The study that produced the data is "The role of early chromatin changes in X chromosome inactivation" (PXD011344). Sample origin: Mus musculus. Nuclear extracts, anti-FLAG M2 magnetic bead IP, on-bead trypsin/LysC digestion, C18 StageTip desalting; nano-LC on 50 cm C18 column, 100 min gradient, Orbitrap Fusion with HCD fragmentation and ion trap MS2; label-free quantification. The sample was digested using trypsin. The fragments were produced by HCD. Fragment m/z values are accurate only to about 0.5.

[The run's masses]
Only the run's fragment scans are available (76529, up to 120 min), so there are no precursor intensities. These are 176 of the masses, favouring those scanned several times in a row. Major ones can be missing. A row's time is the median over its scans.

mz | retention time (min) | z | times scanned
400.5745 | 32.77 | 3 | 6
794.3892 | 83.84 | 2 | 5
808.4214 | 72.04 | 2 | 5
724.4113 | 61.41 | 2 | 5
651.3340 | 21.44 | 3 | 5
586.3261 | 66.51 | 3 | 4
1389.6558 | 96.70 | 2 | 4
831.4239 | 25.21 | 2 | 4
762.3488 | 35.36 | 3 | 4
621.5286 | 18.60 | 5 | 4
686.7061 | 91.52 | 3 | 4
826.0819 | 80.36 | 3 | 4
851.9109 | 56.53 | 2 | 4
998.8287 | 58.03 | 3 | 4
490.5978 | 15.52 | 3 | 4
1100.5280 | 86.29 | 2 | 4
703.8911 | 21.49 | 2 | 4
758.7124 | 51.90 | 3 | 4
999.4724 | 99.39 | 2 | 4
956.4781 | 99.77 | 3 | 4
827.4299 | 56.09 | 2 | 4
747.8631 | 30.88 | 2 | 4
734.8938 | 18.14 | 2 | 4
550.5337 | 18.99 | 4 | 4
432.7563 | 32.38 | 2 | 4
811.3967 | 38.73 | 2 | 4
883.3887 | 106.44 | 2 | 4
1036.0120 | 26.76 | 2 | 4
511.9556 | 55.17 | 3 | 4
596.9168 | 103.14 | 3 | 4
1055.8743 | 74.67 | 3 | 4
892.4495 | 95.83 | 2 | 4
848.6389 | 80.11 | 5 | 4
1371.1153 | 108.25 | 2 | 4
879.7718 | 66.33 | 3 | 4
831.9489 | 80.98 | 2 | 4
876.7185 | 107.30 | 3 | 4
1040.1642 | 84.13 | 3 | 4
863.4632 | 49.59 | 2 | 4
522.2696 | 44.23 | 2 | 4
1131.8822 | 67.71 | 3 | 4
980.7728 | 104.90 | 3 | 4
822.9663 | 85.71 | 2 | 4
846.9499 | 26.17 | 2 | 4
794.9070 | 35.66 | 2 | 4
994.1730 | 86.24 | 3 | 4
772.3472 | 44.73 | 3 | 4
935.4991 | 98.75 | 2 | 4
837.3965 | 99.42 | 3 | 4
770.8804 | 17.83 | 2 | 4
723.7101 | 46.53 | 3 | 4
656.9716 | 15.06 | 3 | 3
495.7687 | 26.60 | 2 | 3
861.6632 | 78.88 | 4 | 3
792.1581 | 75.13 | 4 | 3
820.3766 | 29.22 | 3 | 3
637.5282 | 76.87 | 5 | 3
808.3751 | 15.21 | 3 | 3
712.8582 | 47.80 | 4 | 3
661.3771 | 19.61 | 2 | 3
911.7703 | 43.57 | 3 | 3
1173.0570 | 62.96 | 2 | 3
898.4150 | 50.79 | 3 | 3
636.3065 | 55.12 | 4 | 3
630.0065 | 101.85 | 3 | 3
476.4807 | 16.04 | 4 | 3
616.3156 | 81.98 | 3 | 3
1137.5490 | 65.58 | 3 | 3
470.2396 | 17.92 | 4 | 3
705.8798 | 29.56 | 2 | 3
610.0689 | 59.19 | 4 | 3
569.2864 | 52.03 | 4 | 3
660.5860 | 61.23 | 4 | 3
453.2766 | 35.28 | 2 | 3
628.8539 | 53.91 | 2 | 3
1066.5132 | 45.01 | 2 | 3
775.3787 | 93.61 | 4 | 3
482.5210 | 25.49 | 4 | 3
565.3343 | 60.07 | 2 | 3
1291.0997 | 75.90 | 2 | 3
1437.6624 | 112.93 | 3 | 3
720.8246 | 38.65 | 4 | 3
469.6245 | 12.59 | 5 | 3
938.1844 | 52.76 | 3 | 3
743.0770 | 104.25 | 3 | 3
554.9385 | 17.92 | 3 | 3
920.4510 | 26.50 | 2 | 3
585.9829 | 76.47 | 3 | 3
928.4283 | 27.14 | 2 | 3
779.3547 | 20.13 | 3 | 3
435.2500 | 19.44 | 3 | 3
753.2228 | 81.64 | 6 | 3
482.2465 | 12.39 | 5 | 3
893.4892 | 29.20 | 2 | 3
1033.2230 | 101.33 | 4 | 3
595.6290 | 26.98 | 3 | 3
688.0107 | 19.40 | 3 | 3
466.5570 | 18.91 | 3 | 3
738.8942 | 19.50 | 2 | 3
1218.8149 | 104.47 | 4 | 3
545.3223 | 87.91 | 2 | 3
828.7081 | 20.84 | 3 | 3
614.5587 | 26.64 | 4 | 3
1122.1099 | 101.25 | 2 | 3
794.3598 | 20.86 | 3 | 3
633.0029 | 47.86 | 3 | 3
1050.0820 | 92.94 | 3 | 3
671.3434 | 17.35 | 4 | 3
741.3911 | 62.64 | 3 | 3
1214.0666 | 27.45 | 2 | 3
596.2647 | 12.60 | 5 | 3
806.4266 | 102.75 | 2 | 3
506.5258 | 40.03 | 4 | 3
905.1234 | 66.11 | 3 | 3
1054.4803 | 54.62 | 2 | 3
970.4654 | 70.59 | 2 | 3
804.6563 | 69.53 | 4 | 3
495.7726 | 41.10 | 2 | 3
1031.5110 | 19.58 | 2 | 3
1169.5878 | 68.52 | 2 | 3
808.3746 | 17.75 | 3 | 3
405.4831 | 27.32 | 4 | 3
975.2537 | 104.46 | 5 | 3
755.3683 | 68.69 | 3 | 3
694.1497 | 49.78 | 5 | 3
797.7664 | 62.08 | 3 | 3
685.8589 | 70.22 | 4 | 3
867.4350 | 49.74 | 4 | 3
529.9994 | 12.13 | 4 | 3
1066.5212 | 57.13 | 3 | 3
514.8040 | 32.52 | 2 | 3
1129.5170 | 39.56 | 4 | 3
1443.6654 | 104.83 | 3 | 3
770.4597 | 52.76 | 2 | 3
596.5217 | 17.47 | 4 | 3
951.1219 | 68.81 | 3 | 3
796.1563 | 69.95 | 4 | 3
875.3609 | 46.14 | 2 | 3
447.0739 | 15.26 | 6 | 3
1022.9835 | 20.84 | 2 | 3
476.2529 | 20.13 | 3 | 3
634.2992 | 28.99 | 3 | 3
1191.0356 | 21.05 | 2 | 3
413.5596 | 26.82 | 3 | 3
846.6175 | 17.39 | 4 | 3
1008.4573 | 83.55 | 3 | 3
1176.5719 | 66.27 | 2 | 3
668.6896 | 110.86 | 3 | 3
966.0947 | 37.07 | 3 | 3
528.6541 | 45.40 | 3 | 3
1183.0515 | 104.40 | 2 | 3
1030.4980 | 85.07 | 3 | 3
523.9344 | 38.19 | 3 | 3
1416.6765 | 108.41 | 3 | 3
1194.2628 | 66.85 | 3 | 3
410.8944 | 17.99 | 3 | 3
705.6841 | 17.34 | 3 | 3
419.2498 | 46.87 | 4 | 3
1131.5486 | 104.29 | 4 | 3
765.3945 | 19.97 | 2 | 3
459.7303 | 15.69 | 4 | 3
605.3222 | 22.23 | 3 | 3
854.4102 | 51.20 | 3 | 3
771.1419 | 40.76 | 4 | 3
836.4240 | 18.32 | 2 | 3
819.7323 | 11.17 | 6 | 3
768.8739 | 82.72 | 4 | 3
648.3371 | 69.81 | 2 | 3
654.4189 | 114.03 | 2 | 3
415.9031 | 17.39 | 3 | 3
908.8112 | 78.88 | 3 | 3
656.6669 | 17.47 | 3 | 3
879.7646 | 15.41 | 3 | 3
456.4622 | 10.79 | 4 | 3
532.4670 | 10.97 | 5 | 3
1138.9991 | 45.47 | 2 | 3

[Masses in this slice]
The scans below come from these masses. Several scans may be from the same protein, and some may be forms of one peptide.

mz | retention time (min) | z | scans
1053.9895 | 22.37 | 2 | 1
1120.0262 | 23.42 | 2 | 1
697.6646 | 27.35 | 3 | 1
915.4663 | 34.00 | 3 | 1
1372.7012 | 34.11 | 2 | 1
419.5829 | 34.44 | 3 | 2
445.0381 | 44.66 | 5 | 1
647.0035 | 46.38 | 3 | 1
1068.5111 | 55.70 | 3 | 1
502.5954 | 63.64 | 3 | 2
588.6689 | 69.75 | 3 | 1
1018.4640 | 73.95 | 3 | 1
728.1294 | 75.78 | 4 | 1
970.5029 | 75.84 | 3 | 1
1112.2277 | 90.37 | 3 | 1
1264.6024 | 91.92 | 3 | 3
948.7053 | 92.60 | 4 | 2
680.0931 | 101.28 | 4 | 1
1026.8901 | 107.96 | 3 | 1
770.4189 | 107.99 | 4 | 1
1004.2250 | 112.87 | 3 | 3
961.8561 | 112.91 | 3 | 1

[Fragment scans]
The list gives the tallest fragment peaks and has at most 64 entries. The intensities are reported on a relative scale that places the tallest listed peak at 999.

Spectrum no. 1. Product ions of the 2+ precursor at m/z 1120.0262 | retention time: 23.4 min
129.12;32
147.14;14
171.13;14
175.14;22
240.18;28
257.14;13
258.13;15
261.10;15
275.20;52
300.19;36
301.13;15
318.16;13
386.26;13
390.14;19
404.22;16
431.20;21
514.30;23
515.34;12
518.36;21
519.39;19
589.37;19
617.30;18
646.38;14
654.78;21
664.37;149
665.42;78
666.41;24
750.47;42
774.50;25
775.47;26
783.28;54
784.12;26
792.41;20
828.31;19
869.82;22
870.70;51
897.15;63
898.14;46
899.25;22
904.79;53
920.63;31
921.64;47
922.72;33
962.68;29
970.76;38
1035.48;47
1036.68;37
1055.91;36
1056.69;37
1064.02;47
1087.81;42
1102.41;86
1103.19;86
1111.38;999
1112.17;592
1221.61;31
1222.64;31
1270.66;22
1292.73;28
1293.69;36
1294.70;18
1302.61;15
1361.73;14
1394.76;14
Best match: LGEMWNNTAADDKQPYEKK via the M+1 peak (confidence 0.55) or LGEMWNN[Deamidated]TAADDKQPYEKK (confidence 0.05) or LGEMWN[Deamidated]NTAADDKQPYEKK (confidence 0.05)
From: High mobility group protein B1 (Hmgb1, P63158), if the peptide is right
Matched peaks (top candidate):
1111.38: precursor-17^2
664.37: y5
665.42: y5 iso1
275.20: y2
1035.48: y8
300.19: b3
129.12: y1-18
1221.61: y10
920.63: y7
1292.73: y11
775.47: y6-17
774.50: y6-18
431.20: b4
792.41: y6
404.22: y3
147.14: y1

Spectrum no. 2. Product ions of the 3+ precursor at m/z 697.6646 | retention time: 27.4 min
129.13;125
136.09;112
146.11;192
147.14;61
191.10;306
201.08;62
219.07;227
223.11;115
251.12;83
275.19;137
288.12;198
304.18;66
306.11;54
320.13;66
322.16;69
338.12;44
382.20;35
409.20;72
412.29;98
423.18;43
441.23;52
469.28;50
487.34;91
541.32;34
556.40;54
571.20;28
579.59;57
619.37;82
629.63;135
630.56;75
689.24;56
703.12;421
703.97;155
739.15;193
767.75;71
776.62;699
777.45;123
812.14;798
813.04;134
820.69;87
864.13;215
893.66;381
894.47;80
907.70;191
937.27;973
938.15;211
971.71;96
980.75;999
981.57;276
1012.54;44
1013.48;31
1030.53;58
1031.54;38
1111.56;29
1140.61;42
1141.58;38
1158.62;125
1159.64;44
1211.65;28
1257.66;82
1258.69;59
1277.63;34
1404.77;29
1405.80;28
Best match: MSSYAFFVQTCREEHKK (confidence 0.99)
From: High mobility group protein B1 (Hmgb1, P63158) (or a close relative)
Matched peaks:
980.75: y16^2
937.27: y15^2
812.14: y13^2
776.62: y12^2
703.12: y11^2
893.66: y14^2
191.10: a2
219.07: b2
288.12: b3-18
275.19: y2
629.63: y10^2
1158.62: y9
129.13: y1-18
136.09: immonium Y
412.29: y3
971.71: y16-18^2
1257.66: y10
201.08: b2-18
1258.69: y10 iso1
1030.53: y8
306.11: b3
441.23: a4
469.28: b4
1012.54: y8-18
1159.64: y9 iso1
1140.61: y9-18
1031.54: y8 iso1
541.32: y4
1013.48: y8-18 iso1
1404.77: y11
1405.80: y11 iso1

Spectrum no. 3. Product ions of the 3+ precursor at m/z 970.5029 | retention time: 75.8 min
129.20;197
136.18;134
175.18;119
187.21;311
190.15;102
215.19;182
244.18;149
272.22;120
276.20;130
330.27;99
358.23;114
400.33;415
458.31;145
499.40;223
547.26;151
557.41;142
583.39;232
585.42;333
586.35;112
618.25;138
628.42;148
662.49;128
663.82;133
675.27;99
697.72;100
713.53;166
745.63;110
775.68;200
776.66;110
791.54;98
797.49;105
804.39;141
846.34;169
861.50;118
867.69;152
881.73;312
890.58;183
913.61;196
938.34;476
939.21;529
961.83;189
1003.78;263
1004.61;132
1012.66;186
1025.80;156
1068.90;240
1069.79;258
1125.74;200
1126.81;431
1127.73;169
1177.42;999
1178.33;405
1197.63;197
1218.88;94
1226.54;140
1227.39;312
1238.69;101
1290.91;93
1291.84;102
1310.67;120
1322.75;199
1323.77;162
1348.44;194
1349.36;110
Best match: TLDQVTDMMIANSHNLIVTVKPANQR (confidence 0.99)
From: Partitioning defective 6 homolog gamma (Pard6g, Q9JK84)
Matched peaks:
1177.42: y21^2
938.34: y17^2
1126.81: y20^2
400.33: y3-17
585.42: y5
881.73: y16^2
187.21: a2
1003.78: y18^2
1125.74: y10
913.61: y8
1348.44: y24^2
1012.66: y9
215.19: b2
846.34: y15^2
713.53: y6
458.31: b4
557.41: b5
175.18: y1
586.35: y5 iso1
745.63: y13^2
1238.69: y11
330.27: b3
1290.91: y23^2

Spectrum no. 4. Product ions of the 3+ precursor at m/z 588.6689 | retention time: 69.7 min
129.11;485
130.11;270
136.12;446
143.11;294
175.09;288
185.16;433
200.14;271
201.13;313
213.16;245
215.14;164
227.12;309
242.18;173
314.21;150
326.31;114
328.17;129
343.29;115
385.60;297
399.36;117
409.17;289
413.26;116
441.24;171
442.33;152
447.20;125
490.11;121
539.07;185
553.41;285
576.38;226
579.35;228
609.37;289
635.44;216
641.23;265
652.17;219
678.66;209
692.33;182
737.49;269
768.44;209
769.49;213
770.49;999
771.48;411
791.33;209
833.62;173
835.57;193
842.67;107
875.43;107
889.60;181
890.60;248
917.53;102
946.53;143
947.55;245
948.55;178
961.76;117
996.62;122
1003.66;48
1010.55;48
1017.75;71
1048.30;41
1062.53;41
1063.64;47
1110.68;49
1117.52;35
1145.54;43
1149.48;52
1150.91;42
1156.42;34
Best match: VLVDINNPEPLIQTAK (confidence 0.80) or SRDAKLVLLNMPGPPR (confidence 0.15)
Another sequence also explains some of the peaks.
From: T-complex protein 1 subunit epsilon (Cct5, P80316), if the peptide is right
Matched peaks (top candidate):
770.49: y7
129.11: y1-18
185.16: a2
771.48: y7 iso1
201.13: y2-17
409.17: b4-18
200.14: y2-18
213.16: b2
768.44: b7
447.20: y4
996.62: y9
1110.68: y10

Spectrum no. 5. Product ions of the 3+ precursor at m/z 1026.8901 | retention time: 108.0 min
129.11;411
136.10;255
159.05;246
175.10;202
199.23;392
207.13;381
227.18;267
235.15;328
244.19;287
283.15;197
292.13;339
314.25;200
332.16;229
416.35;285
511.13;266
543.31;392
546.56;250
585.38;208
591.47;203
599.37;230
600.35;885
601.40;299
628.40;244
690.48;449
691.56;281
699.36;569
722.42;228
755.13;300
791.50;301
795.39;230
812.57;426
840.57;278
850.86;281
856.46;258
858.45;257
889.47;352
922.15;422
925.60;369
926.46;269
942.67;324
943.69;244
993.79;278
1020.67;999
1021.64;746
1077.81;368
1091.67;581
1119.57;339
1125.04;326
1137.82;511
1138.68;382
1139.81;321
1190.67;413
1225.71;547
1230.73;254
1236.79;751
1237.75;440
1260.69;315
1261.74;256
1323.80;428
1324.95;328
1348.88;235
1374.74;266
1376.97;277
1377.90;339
Best match: SFGIEDKDKQIISFFSPLTILVGPNGAGK (confidence 0.99)
From: DNA repair protein RAD50 (Rad50, P70388)
Matched peaks:
600.35: y7
1236.79: y13
699.36: y8
1237.75: y13 iso1
1323.80: y14
812.57: y9
922.15: b16^2
1190.67: b21^2
129.11: y1-18
543.31: y6
207.13: a2
925.60: y10
1077.81: b19^2
292.13: b3
235.15: b2
1324.95: y14 iso1
601.40: y7 iso1
926.46: y10 iso1
1374.74: b12
511.13: b9^2
795.39: y9-17
332.16: y4
314.25: y4-18

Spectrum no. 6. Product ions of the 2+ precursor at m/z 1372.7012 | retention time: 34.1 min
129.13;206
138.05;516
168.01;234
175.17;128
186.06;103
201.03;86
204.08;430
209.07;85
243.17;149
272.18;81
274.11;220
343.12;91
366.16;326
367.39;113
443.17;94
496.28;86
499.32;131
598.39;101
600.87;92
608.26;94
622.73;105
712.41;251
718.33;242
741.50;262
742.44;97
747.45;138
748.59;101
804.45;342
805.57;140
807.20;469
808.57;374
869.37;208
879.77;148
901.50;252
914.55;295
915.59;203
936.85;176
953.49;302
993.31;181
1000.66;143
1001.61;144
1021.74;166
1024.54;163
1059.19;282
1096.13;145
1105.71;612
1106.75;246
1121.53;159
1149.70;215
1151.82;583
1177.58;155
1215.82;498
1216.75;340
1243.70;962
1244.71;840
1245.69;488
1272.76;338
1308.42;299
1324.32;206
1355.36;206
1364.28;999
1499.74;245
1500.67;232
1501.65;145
Best match: AENKPGDENANAAEVEPEAPLVVRPK (confidence 0.90)
From: G-protein coupled receptor-associated sorting protein 1 (Gprasp1, Q5U4C1)
Matched peaks:
1105.71: y10
1151.82: y22^2
1215.82: y23^2
808.57: y7
1272.76: y24^2
712.41: b7
1106.75: y10 iso1
129.13: y1-18
879.77: y8
499.32: y4
598.39: y5
443.17: b4
201.03: b2

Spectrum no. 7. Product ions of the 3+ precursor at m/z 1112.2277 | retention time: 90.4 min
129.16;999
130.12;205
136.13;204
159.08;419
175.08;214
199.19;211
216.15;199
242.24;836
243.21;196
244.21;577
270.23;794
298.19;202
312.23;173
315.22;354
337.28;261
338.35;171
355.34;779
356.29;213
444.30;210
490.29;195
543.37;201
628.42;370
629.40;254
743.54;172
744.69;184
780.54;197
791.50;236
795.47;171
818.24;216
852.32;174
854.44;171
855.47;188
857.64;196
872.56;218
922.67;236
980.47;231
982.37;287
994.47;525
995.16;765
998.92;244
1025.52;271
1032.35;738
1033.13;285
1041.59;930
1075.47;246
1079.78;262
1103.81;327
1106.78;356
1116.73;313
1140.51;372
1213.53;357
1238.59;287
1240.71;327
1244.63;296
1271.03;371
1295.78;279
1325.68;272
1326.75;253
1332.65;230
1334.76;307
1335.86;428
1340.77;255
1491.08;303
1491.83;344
Best match: IKLPTLEDNAFNSWFWKENEESIVEAPK (confidence 0.90)
From: G-protein coupled receptor-associated sorting protein 1 (Gprasp1, Q5U4C1)
Matched peaks:
129.16: y1-18
242.24: b2
355.34: b3
244.21: y2
994.47: y25^3
159.08: immonium W
1271.03: y21^2
1213.53: y20^2
315.22: y3
1491.08: y25^2
1244.63: y11
982.37: b16^2
337.28: b3-18
872.56: y8
356.29: b3 iso1
444.30: y4
298.19: y3-17
543.37: y5
855.47: y8-17
743.54: y7
854.44: y8-18
795.47: b7

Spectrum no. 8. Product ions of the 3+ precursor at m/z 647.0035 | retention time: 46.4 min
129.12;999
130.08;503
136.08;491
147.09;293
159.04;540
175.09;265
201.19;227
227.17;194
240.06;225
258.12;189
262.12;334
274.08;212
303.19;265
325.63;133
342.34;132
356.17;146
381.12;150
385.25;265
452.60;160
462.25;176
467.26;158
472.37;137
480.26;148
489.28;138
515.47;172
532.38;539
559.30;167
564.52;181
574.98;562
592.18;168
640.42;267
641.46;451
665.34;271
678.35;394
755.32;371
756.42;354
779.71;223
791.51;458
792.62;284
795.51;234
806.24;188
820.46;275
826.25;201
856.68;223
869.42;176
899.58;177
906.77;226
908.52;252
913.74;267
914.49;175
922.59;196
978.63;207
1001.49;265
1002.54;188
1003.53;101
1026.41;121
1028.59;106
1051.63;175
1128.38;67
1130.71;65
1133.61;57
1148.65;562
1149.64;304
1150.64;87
Best match: KESWFLPEEKANVFSK (confidence 0.99)
From: G-protein coupled receptor-associated sorting protein 1 (Gprasp1, Q5U4C1)
Matched peaks:
129.12: y1-18
574.98: y10^2
1148.65: y10
159.04: immonium W
532.38: y13^3
791.51: b6
678.35: b5
1149.64: y10 iso1
147.09: y1
792.62: b6 iso1
665.34: y6
922.59: y8
258.12: b2
462.25: y4-18 or y8^2
1051.63: y9
381.12: y3
480.26: y4
1130.71: y10-18

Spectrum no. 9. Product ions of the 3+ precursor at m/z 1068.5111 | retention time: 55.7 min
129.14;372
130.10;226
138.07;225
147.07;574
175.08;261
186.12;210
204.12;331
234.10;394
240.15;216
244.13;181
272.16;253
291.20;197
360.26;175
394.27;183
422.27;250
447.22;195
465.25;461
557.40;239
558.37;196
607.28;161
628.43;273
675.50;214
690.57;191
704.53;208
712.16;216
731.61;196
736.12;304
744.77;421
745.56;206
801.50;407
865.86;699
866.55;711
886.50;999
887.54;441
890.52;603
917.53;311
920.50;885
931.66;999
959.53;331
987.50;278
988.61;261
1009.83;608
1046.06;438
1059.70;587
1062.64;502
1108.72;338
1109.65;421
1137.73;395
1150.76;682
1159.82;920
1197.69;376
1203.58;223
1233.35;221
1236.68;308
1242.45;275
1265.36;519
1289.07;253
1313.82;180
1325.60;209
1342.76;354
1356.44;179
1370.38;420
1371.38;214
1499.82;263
Best match: RSPEHLGLPQSQSALEMPNGSTPGGPISSGSQ (confidence 0.90)
From: Serine/threonine-protein phosphatase 6 regulatory subunit 1 (Ppp6r1, Q7TSI3)
Matched peaks:
886.50: y10
931.66: b17^2
1159.82: b22^2
865.86: b16^2
1150.76: b22-18^2
890.52: b8
147.07: y1
1265.36: b25^2
1062.64: precursor-18^3
465.25: y5
887.54: y10 iso1
1370.38: b27^2
801.50: b15^2
234.10: y2
129.14: a1 or y1-18
1342.76: y15
1236.68: b24^2
987.50: y11
675.50: y7
1325.60: y15-17
291.20: y3
447.22: y5-18
244.13: b2
1313.82: b26^2
360.26: y4-18
607.28: b5

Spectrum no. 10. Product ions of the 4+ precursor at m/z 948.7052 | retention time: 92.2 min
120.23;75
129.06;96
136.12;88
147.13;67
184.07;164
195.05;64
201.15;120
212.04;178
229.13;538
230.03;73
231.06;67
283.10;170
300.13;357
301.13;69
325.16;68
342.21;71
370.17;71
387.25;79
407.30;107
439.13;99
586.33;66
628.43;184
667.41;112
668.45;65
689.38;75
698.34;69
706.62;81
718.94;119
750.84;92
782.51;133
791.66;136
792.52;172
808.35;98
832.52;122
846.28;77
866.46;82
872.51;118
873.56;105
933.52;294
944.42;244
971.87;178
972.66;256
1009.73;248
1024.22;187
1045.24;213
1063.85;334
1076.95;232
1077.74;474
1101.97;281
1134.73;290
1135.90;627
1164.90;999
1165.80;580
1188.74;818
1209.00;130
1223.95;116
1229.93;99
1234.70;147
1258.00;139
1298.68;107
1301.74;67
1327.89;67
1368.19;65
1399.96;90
Best match: NNASTDYDLSDKSINPLGGFVHYGEVTN[Deamidated]DFIM[Oxidation]LK (confidence 0.50) or NNASTDYDLSDKSINPLGGFVHYGEVTNDFIM[Oxidation]LK via the M+1 peak (confidence 0.20) or NNASTDYDLSDKSIN[Deamidated]PLGGFVHYGEVTNDFIM[Oxidation]LK (confidence 0.15)
From: Large ribosomal subunit protein uL3 (Rpl3, P27659), if the peptide is right
Matched peaks (top candidate):
1164.90: y31^3 or b22-18^2
1188.74: y32^3
1135.90: y30^3
229.13: b2
1077.74: y19^2
300.13: b3
1063.85: y28^3
933.52: y25^3
1134.73: y20^2
972.66: y17^2
1009.73: y27^3
212.04: b2-17
792.52: y13^2
283.10: b3-17
1234.70: y22^2
782.51: y6
201.15: a2
718.94: y19^3
667.41: y5
1298.68: y23^2
407.30: y3
129.06: y1-18
1399.96: y25^2
136.12: immonium Y
866.46: y23^3
706.62: b13^2
387.25: b4
120.23: immonium F
370.17: b4-17
147.13: y1
586.33: b6-17

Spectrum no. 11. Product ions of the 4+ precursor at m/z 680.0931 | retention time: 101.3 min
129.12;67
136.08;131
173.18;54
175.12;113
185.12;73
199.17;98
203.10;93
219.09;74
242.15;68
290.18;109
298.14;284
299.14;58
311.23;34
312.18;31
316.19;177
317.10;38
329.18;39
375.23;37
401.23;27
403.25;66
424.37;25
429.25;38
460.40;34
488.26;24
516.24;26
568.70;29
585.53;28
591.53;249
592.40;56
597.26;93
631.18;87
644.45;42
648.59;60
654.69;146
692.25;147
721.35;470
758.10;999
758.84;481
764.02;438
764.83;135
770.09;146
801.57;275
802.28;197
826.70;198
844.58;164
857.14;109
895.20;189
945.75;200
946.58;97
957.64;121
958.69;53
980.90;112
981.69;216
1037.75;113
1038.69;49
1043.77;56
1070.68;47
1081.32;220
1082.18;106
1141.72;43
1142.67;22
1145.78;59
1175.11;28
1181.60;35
Best match: DSLIQSLATHLELDGFERGPFSER (confidence 0.99)
From: DNA repair protein RAD50 (Rad50, P70388)
Matched peaks:
758.10: y20-18^3 or y20-17^3
721.35: y19^3
764.02: y20^3
298.14: b3-18
801.57: y21^3
1081.32: y19^2
945.75: y16^2
826.70: y14^2
895.20: y15^2
316.19: b3
692.25: y6
654.69: y17^3 or b12^2
770.09: y13^2
1037.75: y18^2
175.12: y1
980.90: y17^2
203.10: b2
597.26: y15^3
185.12: b2-18
644.45: b6
429.25: b4
1181.60: y10
401.23: a4

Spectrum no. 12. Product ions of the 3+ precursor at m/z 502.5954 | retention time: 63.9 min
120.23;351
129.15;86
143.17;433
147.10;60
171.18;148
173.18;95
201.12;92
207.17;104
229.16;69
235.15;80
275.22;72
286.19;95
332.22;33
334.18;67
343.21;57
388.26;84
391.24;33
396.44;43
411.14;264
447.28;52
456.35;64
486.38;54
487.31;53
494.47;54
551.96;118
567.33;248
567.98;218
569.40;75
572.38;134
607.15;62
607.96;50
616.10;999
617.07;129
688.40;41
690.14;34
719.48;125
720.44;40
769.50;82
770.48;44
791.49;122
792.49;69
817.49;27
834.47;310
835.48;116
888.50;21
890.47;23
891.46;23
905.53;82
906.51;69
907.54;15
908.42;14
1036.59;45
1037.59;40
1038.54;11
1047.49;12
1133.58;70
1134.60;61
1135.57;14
Best match: AGFPPMNPFRFPK (confidence 0.98)
From: G-protein coupled receptor-associated sorting protein 1 (Gprasp1, Q5U4C1)
Matched peaks:
616.10: y10^2
120.23: immonium F
411.14: y10^3
567.33: y9^2
791.49: y6
129.15: b2 or y1-18
905.53: y7
1133.58: y9
792.49: y6 iso1
1134.60: y9 iso1
147.10: y1
1036.59: y8
396.44: y6^2
391.24: y3
888.50: y7-17

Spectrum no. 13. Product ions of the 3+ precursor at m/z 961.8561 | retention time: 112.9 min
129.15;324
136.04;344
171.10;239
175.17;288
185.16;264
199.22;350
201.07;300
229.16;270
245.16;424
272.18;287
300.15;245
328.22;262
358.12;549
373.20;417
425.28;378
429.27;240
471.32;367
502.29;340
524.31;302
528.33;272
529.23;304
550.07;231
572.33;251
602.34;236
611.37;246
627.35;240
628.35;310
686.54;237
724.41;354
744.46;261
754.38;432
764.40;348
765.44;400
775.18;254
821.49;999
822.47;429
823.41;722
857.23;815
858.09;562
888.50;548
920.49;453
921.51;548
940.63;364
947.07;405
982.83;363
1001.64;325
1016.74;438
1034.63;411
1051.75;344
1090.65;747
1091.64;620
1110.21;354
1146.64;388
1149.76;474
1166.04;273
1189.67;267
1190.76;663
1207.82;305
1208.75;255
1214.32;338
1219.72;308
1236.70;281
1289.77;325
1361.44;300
Best match: EVVEAVTIVETPPMVVVGIVGYVETPR via the M+1 peak (confidence 0.50)
From: Large ribosomal subunit protein uL3 (Rpl3, P27659), if the peptide is right
Matched peaks:
821.49: y7
857.23: y16^2
1090.65: y10
1091.64: y10 iso1
920.49: y8
822.47: y7 iso1
373.20: y3
940.63: b9
764.40: y6
136.04: immonium Y
502.29: y4
175.17: y1
272.18: y2
528.33: b5
229.16: b2
1189.67: y11
328.22: b3
300.15: a3
627.35: b6
429.27: a4

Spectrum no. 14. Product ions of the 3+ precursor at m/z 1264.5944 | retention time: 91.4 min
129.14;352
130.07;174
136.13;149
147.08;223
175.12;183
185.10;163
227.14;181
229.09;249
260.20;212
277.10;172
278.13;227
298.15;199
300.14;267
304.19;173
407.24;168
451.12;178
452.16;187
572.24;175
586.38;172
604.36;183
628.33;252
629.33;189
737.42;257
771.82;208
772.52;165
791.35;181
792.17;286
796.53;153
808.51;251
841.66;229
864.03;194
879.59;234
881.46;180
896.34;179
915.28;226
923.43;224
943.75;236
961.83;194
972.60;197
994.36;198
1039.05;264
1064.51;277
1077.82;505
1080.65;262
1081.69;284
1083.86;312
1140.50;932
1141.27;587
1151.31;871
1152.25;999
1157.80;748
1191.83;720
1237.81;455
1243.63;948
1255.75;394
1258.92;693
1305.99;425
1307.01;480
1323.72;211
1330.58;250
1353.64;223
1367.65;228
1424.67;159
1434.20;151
Best match: NNASTDYDLSDKSINPLGGFVHYGEVTN[Deamidated]DFIM[Oxidation]LK (confidence 0.30)
From: Large ribosomal subunit protein uL3 (Rpl3, P27659), if the peptide is right
Matched peaks:
1258.92: precursor-18^3
1077.82: y19^2
129.14: y1-18
300.14: b3
229.09: b2
147.08: y1
260.20: y2
994.36: b9
972.60: y17^2
881.46: b8
407.24: y3
136.13: immonium Y

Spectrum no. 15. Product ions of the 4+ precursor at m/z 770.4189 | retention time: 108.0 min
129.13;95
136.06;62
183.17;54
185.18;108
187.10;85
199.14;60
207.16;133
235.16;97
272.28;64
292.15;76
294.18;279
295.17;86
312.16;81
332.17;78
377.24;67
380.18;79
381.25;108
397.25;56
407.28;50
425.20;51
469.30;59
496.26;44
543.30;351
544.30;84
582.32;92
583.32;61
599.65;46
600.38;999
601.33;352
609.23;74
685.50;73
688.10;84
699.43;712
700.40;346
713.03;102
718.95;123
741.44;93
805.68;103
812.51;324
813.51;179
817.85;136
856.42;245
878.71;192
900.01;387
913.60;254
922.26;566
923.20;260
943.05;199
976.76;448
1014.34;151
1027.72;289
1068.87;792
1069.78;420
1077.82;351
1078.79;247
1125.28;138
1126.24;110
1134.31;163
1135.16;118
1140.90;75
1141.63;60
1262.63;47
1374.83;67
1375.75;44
Same neutral mass as scan 5, at another charge and at about the same time. Shared peaks include scan 5's b12, b16^2, b19^2, y4, y6, y7, y8 and y9.
Best match: SFGIEDKDKQIISFFSPLTILVGPNGAGK (confidence 0.90)
From: DNA repair protein RAD50 (Rad50, P70388)
Matched peaks:
600.38: y7
1068.87: b19-18^2
699.43: y8
922.26: b16^2
601.33: y7 iso1
1077.82: b19^2
543.30: y6
700.40: y8 iso1
812.51: y9
878.71: b15^2 or b24^3
813.51: y9 iso1
1134.31: b20^2
1125.28: b20-18^2
207.16: a2
718.95: b19^3
235.16: b2
129.13: y1-18
582.32: y7-18
187.10: y2-17
688.10: b12^2
544.30: y6 iso1
332.17: y4
292.15: b3
1374.83: b12
377.24: a4
272.28: y6^2
1375.75: b12 iso1

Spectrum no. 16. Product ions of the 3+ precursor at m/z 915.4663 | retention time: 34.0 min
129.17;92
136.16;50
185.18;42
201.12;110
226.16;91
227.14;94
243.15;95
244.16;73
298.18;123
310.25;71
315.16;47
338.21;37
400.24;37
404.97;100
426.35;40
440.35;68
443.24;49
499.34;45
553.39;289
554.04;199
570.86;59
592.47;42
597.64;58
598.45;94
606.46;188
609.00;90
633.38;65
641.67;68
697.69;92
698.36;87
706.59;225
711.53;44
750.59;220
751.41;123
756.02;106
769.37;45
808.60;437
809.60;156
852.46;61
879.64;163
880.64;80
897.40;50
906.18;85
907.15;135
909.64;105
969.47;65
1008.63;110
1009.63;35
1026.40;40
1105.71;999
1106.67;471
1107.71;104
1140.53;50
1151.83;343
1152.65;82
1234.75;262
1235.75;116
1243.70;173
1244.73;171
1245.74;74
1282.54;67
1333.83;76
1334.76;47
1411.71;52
The same neutral mass as scan 6, in a different charge state and at about the same time. Shared peaks include scan 6's b2, b4, y4, y5, y7, y8, y10 and y22^2.
Best match: AENKPGDENANAAEVEPEAPLVVRPK (confidence 0.99)
From: G-protein coupled receptor-associated sorting protein 1 (Gprasp1, Q5U4C1)
Matched peaks:
1105.71: y10
1106.67: y10 iso1
808.60: y7
1151.83: y22^2
553.39: y10^2
1234.75: y11
706.59: b14^2
606.46: b12^2
879.64: y8
809.60: y7 iso1
298.18: b3-17
1235.75: y11 iso1
201.12: b2
1008.63: y9
756.02: b15^2
909.64: precursor-18^3
404.97: y7^2
227.14: y2-17
598.45: y5
129.17: y1-18
226.16: y2-18
880.64: y8 iso1
1333.83: y12
440.35: y8^2
641.67: b13^2
1282.54: b13
570.86: b11^2
1411.71: b14
1140.53: b11
443.24: b4
315.16: b3
1334.76: y12 iso1
499.34: y4
711.53: y6
1026.40: b10
400.24: y3
1009.63: y9 iso1

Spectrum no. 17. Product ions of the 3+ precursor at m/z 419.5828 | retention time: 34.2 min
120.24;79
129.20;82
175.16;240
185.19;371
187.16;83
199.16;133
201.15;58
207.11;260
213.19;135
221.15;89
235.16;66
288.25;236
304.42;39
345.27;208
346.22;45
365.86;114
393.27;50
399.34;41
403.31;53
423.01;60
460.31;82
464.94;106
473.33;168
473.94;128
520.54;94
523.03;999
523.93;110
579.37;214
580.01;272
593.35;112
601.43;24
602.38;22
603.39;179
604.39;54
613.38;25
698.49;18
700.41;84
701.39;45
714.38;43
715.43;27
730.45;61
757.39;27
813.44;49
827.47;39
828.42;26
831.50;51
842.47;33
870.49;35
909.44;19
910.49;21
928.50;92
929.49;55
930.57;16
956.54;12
Best match: VLVTLRDDGLR (confidence 0.99)
From: Partitioning defective 6 homolog gamma (Pard6g, Q9JK84)
Matched peaks:
523.03: y9^2
185.19: a2
175.16: y1
288.25: y2
579.37: y10^2
345.27: y3
473.33: y8^2
213.19: b2
928.50: y8-17
460.31: y4
423.01: y7^2
929.49: y8-17 iso1
714.38: y6-17
399.34: b7^2
827.47: y7-17
828.42: y7-17 iso1

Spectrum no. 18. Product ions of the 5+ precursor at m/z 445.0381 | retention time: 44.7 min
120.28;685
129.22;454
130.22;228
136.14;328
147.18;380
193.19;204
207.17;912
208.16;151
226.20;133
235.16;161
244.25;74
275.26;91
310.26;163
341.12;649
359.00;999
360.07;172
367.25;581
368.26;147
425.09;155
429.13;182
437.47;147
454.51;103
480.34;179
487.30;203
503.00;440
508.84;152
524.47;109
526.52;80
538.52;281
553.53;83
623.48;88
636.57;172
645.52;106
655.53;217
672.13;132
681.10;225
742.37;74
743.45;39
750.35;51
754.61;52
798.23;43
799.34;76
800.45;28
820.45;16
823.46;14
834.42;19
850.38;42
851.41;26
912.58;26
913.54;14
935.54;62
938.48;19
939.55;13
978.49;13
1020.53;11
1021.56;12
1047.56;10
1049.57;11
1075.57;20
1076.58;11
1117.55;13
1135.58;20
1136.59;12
Best match: SFPKDDASKPVHLTAFLGYK (confidence 0.99)
From: Large ribosomal subunit protein uL3 (Rpl3, P27659)
Matched peaks:
359.00: b10^3
207.17: a2
120.28: immonium F
367.25: y3
129.22: y1-18
147.18: y1
136.14: immonium Y
655.53: b12^2
480.34: y4
310.26: y2
235.16: b2
508.84: b14^3
368.26: y3 iso1
437.47: b12^3
623.48: y11^2
799.34: y7
798.23: b15^2
800.45: y7 iso1
912.58: y8
913.54: y8 iso1

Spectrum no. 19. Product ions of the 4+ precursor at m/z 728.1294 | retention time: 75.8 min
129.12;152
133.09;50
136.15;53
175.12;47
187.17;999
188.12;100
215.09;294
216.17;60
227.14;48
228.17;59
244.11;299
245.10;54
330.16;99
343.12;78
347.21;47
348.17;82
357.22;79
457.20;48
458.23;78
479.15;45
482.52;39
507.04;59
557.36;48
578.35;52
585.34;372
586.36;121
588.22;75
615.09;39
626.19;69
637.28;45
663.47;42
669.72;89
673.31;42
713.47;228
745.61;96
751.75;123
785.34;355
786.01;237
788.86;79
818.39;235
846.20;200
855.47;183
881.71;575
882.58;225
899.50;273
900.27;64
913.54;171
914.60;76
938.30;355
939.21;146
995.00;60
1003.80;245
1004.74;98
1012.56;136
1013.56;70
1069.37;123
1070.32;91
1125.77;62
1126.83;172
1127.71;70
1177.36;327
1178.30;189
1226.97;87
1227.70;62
The same neutral mass as scan 3, in a different charge state and at about the same time. Shared peaks include that scan's y10, y13^2, y15^2, y16^2, y17^2, y18^2, y20^2 and y21^2.
Best match: TLDQVTDMMIANSHNLIVTVKPANQR (confidence 0.99)
From: Partitioning defective 6 homolog gamma (Pard6g, Q9JK84)
Matched peaks:
187.17: a2
881.71: y16^2
585.34: y5
785.34: y21^3
938.30: y17^2
1177.36: y21^2
215.09: b2
899.50: y24^3
1003.80: y18^2
818.39: y22^3
713.47: y6
846.20: y15^2
1126.83: y20^2
913.54: y8
1012.56: y9
751.75: y20^3
1069.37: y19^2
586.36: y5 iso1
330.16: b3
745.61: y13^2
669.72: y18^3
1226.97: y22^2
788.86: y14^2
357.22: y6^2
458.23: b4
914.60: y8 iso1
1013.56: y9 iso1
1125.77: y10
507.04: y9^2
557.36: b5
457.20: y8^2
175.12: y1

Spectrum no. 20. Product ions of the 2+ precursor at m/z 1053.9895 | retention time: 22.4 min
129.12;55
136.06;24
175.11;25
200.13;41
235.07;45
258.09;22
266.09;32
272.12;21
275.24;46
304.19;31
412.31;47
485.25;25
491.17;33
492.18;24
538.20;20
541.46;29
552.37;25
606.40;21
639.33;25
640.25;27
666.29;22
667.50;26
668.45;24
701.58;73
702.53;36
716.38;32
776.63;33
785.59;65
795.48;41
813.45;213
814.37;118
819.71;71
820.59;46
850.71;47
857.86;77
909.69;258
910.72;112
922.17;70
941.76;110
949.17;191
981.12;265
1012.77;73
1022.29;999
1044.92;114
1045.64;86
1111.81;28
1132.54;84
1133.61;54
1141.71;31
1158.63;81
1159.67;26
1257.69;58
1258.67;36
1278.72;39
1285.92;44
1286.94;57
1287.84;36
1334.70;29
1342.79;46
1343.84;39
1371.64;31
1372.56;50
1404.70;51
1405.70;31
Compared with scan 2, this peptide measures about 15.99 Da heavier. Recurring here: that scan's y2, y3, y4, y9, y10, y11 and y12^2. Moved by the same mass: scan 2's b2 to 235.07, b4 to 485.25.
Best match: M[Oxidation]SSYAFFVQTCREEHKK (confidence 0.99)
From: High mobility group protein B1 (Hmgb1, P63158) (or a close relative)
Matched peaks:
1044.92: precursor-18^2
1158.63: y9
1257.69: y10
129.12: y1-18
1404.70: y11
412.31: y3
275.24: y2
235.07: b2
1258.67: y10 iso1
776.63: y12^2
1405.70: y11 iso1
304.19: b3-18
541.46: y4
1159.67: y9 iso1
485.25: b4
136.06: immonium Y
538.20: b5-18

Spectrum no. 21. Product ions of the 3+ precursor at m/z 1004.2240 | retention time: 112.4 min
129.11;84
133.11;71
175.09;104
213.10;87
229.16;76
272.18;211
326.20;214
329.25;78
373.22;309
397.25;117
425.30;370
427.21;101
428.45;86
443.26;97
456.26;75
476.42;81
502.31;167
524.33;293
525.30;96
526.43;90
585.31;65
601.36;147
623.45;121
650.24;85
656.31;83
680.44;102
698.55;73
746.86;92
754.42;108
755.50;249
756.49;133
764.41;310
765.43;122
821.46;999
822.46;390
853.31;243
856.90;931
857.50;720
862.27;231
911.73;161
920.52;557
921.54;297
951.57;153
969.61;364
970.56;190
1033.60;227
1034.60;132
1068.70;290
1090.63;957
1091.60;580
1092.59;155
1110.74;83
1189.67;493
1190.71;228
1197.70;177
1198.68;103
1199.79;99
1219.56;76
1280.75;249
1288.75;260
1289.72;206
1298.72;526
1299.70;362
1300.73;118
Best match: KEVVEAVTIVETPPMVVVGIVGYVETPR (confidence 0.99)
From: Large ribosomal subunit protein uL3 (Rpl3, P27659)
Matched peaks:
821.46: y7
1090.63: y10
856.90: y16^2
1091.60: y10 iso1
920.52: y8
1298.72: b12
1189.67: y11
822.46: y7 iso1
969.61: b9
1299.70: b12 iso1
764.41: y6
373.22: y3
921.54: y8 iso1
1068.70: b10
1288.75: y12
1280.75: b12-18
755.50: b7
862.27: b16^2
1190.71: y11 iso1
1033.60: y9
272.18: y2
1289.72: y12 iso1
970.56: b9 iso1
1197.70: b11
502.31: y4
911.73: b17^2
951.57: b9-18
601.36: y5
756.49: b7 iso1
1034.60: y9 iso1
765.43: y6 iso1
175.09: y1
1198.68: b11 iso1
746.86: b14^2
650.24: b12^2
656.31: b6
329.25: a3
456.26: b4
698.55: b13^2
585.31: b5

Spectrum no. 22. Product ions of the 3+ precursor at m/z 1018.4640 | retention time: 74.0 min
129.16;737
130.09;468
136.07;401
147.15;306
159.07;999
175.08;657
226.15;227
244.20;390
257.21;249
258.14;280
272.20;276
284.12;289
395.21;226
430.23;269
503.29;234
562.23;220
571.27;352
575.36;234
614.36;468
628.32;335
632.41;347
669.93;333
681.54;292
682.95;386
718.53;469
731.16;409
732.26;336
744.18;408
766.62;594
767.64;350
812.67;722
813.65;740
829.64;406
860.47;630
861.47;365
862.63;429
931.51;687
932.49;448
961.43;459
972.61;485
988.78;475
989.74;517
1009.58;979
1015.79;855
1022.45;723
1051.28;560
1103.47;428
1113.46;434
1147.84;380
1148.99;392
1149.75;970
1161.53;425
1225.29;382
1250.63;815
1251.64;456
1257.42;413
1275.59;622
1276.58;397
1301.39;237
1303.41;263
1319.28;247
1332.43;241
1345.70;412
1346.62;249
Best match: AGEKEVTDSWFWAGDVNTEAEVEEQAR (confidence 0.99)
From: G-protein coupled receptor-associated sorting protein 1 (Gprasp1, Q5U4C1)
Matched peaks:
159.07: immonium W
1250.63: b11
129.16: b2
931.51: y8
175.08: y1
860.47: y7
1275.59: y11
614.36: b6
1251.64: b11 iso1
932.49: y8 iso1
1103.47: b10
1161.53: y10
1276.58: y11 iso1
861.47: y7 iso1
632.41: y5
258.14: b3
503.29: y4

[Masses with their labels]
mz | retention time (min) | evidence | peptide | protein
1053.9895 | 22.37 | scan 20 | M[Oxidation]SSYAFFVQTCREEHKK | Hmgb1 (or a close relative)
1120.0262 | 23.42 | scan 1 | LGEMWNNTAADDKQPYEKK via the M+1 peak (uncertain) | Hmgb1, if the peptide is right
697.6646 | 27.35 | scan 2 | MSSYAFFVQTCREEHKK | Hmgb1 (or a close relative)
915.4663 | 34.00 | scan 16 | AENKPGDENANAAEVEPEAPLVVRPK | Gprasp1
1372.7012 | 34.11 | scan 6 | AENKPGDENANAAEVEPEAPLVVRPK | Gprasp1
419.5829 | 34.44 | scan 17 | VLVTLRDDGLR | Pard6g
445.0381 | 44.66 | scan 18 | SFPKDDASKPVHLTAFLGYK | Rpl3
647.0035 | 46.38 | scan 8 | KESWFLPEEKANVFSK | Gprasp1
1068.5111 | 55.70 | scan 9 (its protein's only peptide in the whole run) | RSPEHLGLPQSQSALEMPNGSTPGGPISSGSQ | Ppp6r1 (rests on one peptide)
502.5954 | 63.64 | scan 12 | AGFPPMNPFRFPK | Gprasp1
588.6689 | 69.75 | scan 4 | VLVDINNPEPLIQTAK (uncertain) | Cct5, if the peptide is right
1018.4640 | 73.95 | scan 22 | AGEKEVTDSWFWAGDVNTEAEVEEQAR | Gprasp1
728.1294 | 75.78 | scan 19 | TLDQVTDMMIANSHNLIVTVKPANQR | Pard6g
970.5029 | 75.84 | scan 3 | TLDQVTDMMIANSHNLIVTVKPANQR | Pard6g
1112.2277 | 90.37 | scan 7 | IKLPTLEDNAFNSWFWKENEESIVEAPK | Gprasp1
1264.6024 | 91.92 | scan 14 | NNASTDYDLSDKSINPLGGFVHYGEVTN[Deamidated]DFIM[Oxidation]LK (only a guess) | Rpl3, if the peptide is right
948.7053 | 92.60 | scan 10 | NNASTDYDLSDKSINPLGGFVHYGEVTN[Deamidated]DFIM[Oxidation]LK (only a guess) | Rpl3, if the peptide is right
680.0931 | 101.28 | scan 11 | DSLIQSLATHLELDGFERGPFSER | Rad50
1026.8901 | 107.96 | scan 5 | SFGIEDKDKQIISFFSPLTILVGPNGAGK | Rad50
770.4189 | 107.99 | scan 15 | SFGIEDKDKQIISFFSPLTILVGPNGAGK | Rad50
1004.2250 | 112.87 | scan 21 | KEVVEAVTIVETPPMVVVGIVGYVETPR | Rpl3
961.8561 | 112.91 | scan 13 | EVVEAVTIVETPPMVVVGIVGYVETPR via the M+1 peak (only a guess) | Rpl3, if the peptide is right

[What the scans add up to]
- Scans 3, 17 and 19: 2 peptides of Partitioning defective 6 homolog gamma (Pard6g, Q9JK84). These scans cover residues 117-127 and 228-253 of its 382 residues.
- Scans 5, 11 and 15: 2 peptides of DNA repair protein RAD50 (Rad50, P70388). These scans cover residues 14-42 and 368-391 of its 1312 residues.
- Scans 6, 7, 8, 12, 16 and 22: 5 peptides of G-protein coupled receptor-associated sorting protein 1 (Gprasp1, Q5U4C1). These scans cover residues 14-39, 351-366, 541-567, 735-762 and 1020-1032 of its 1347 residues.
- Scans 18 and 21: 2 peptides of Large ribosomal subunit protein uL3 (Rpl3, P27659). These scans cover residues 31-50 and 70-97 of its 403 residues. Scans 10, 13 and 14 may belong here too.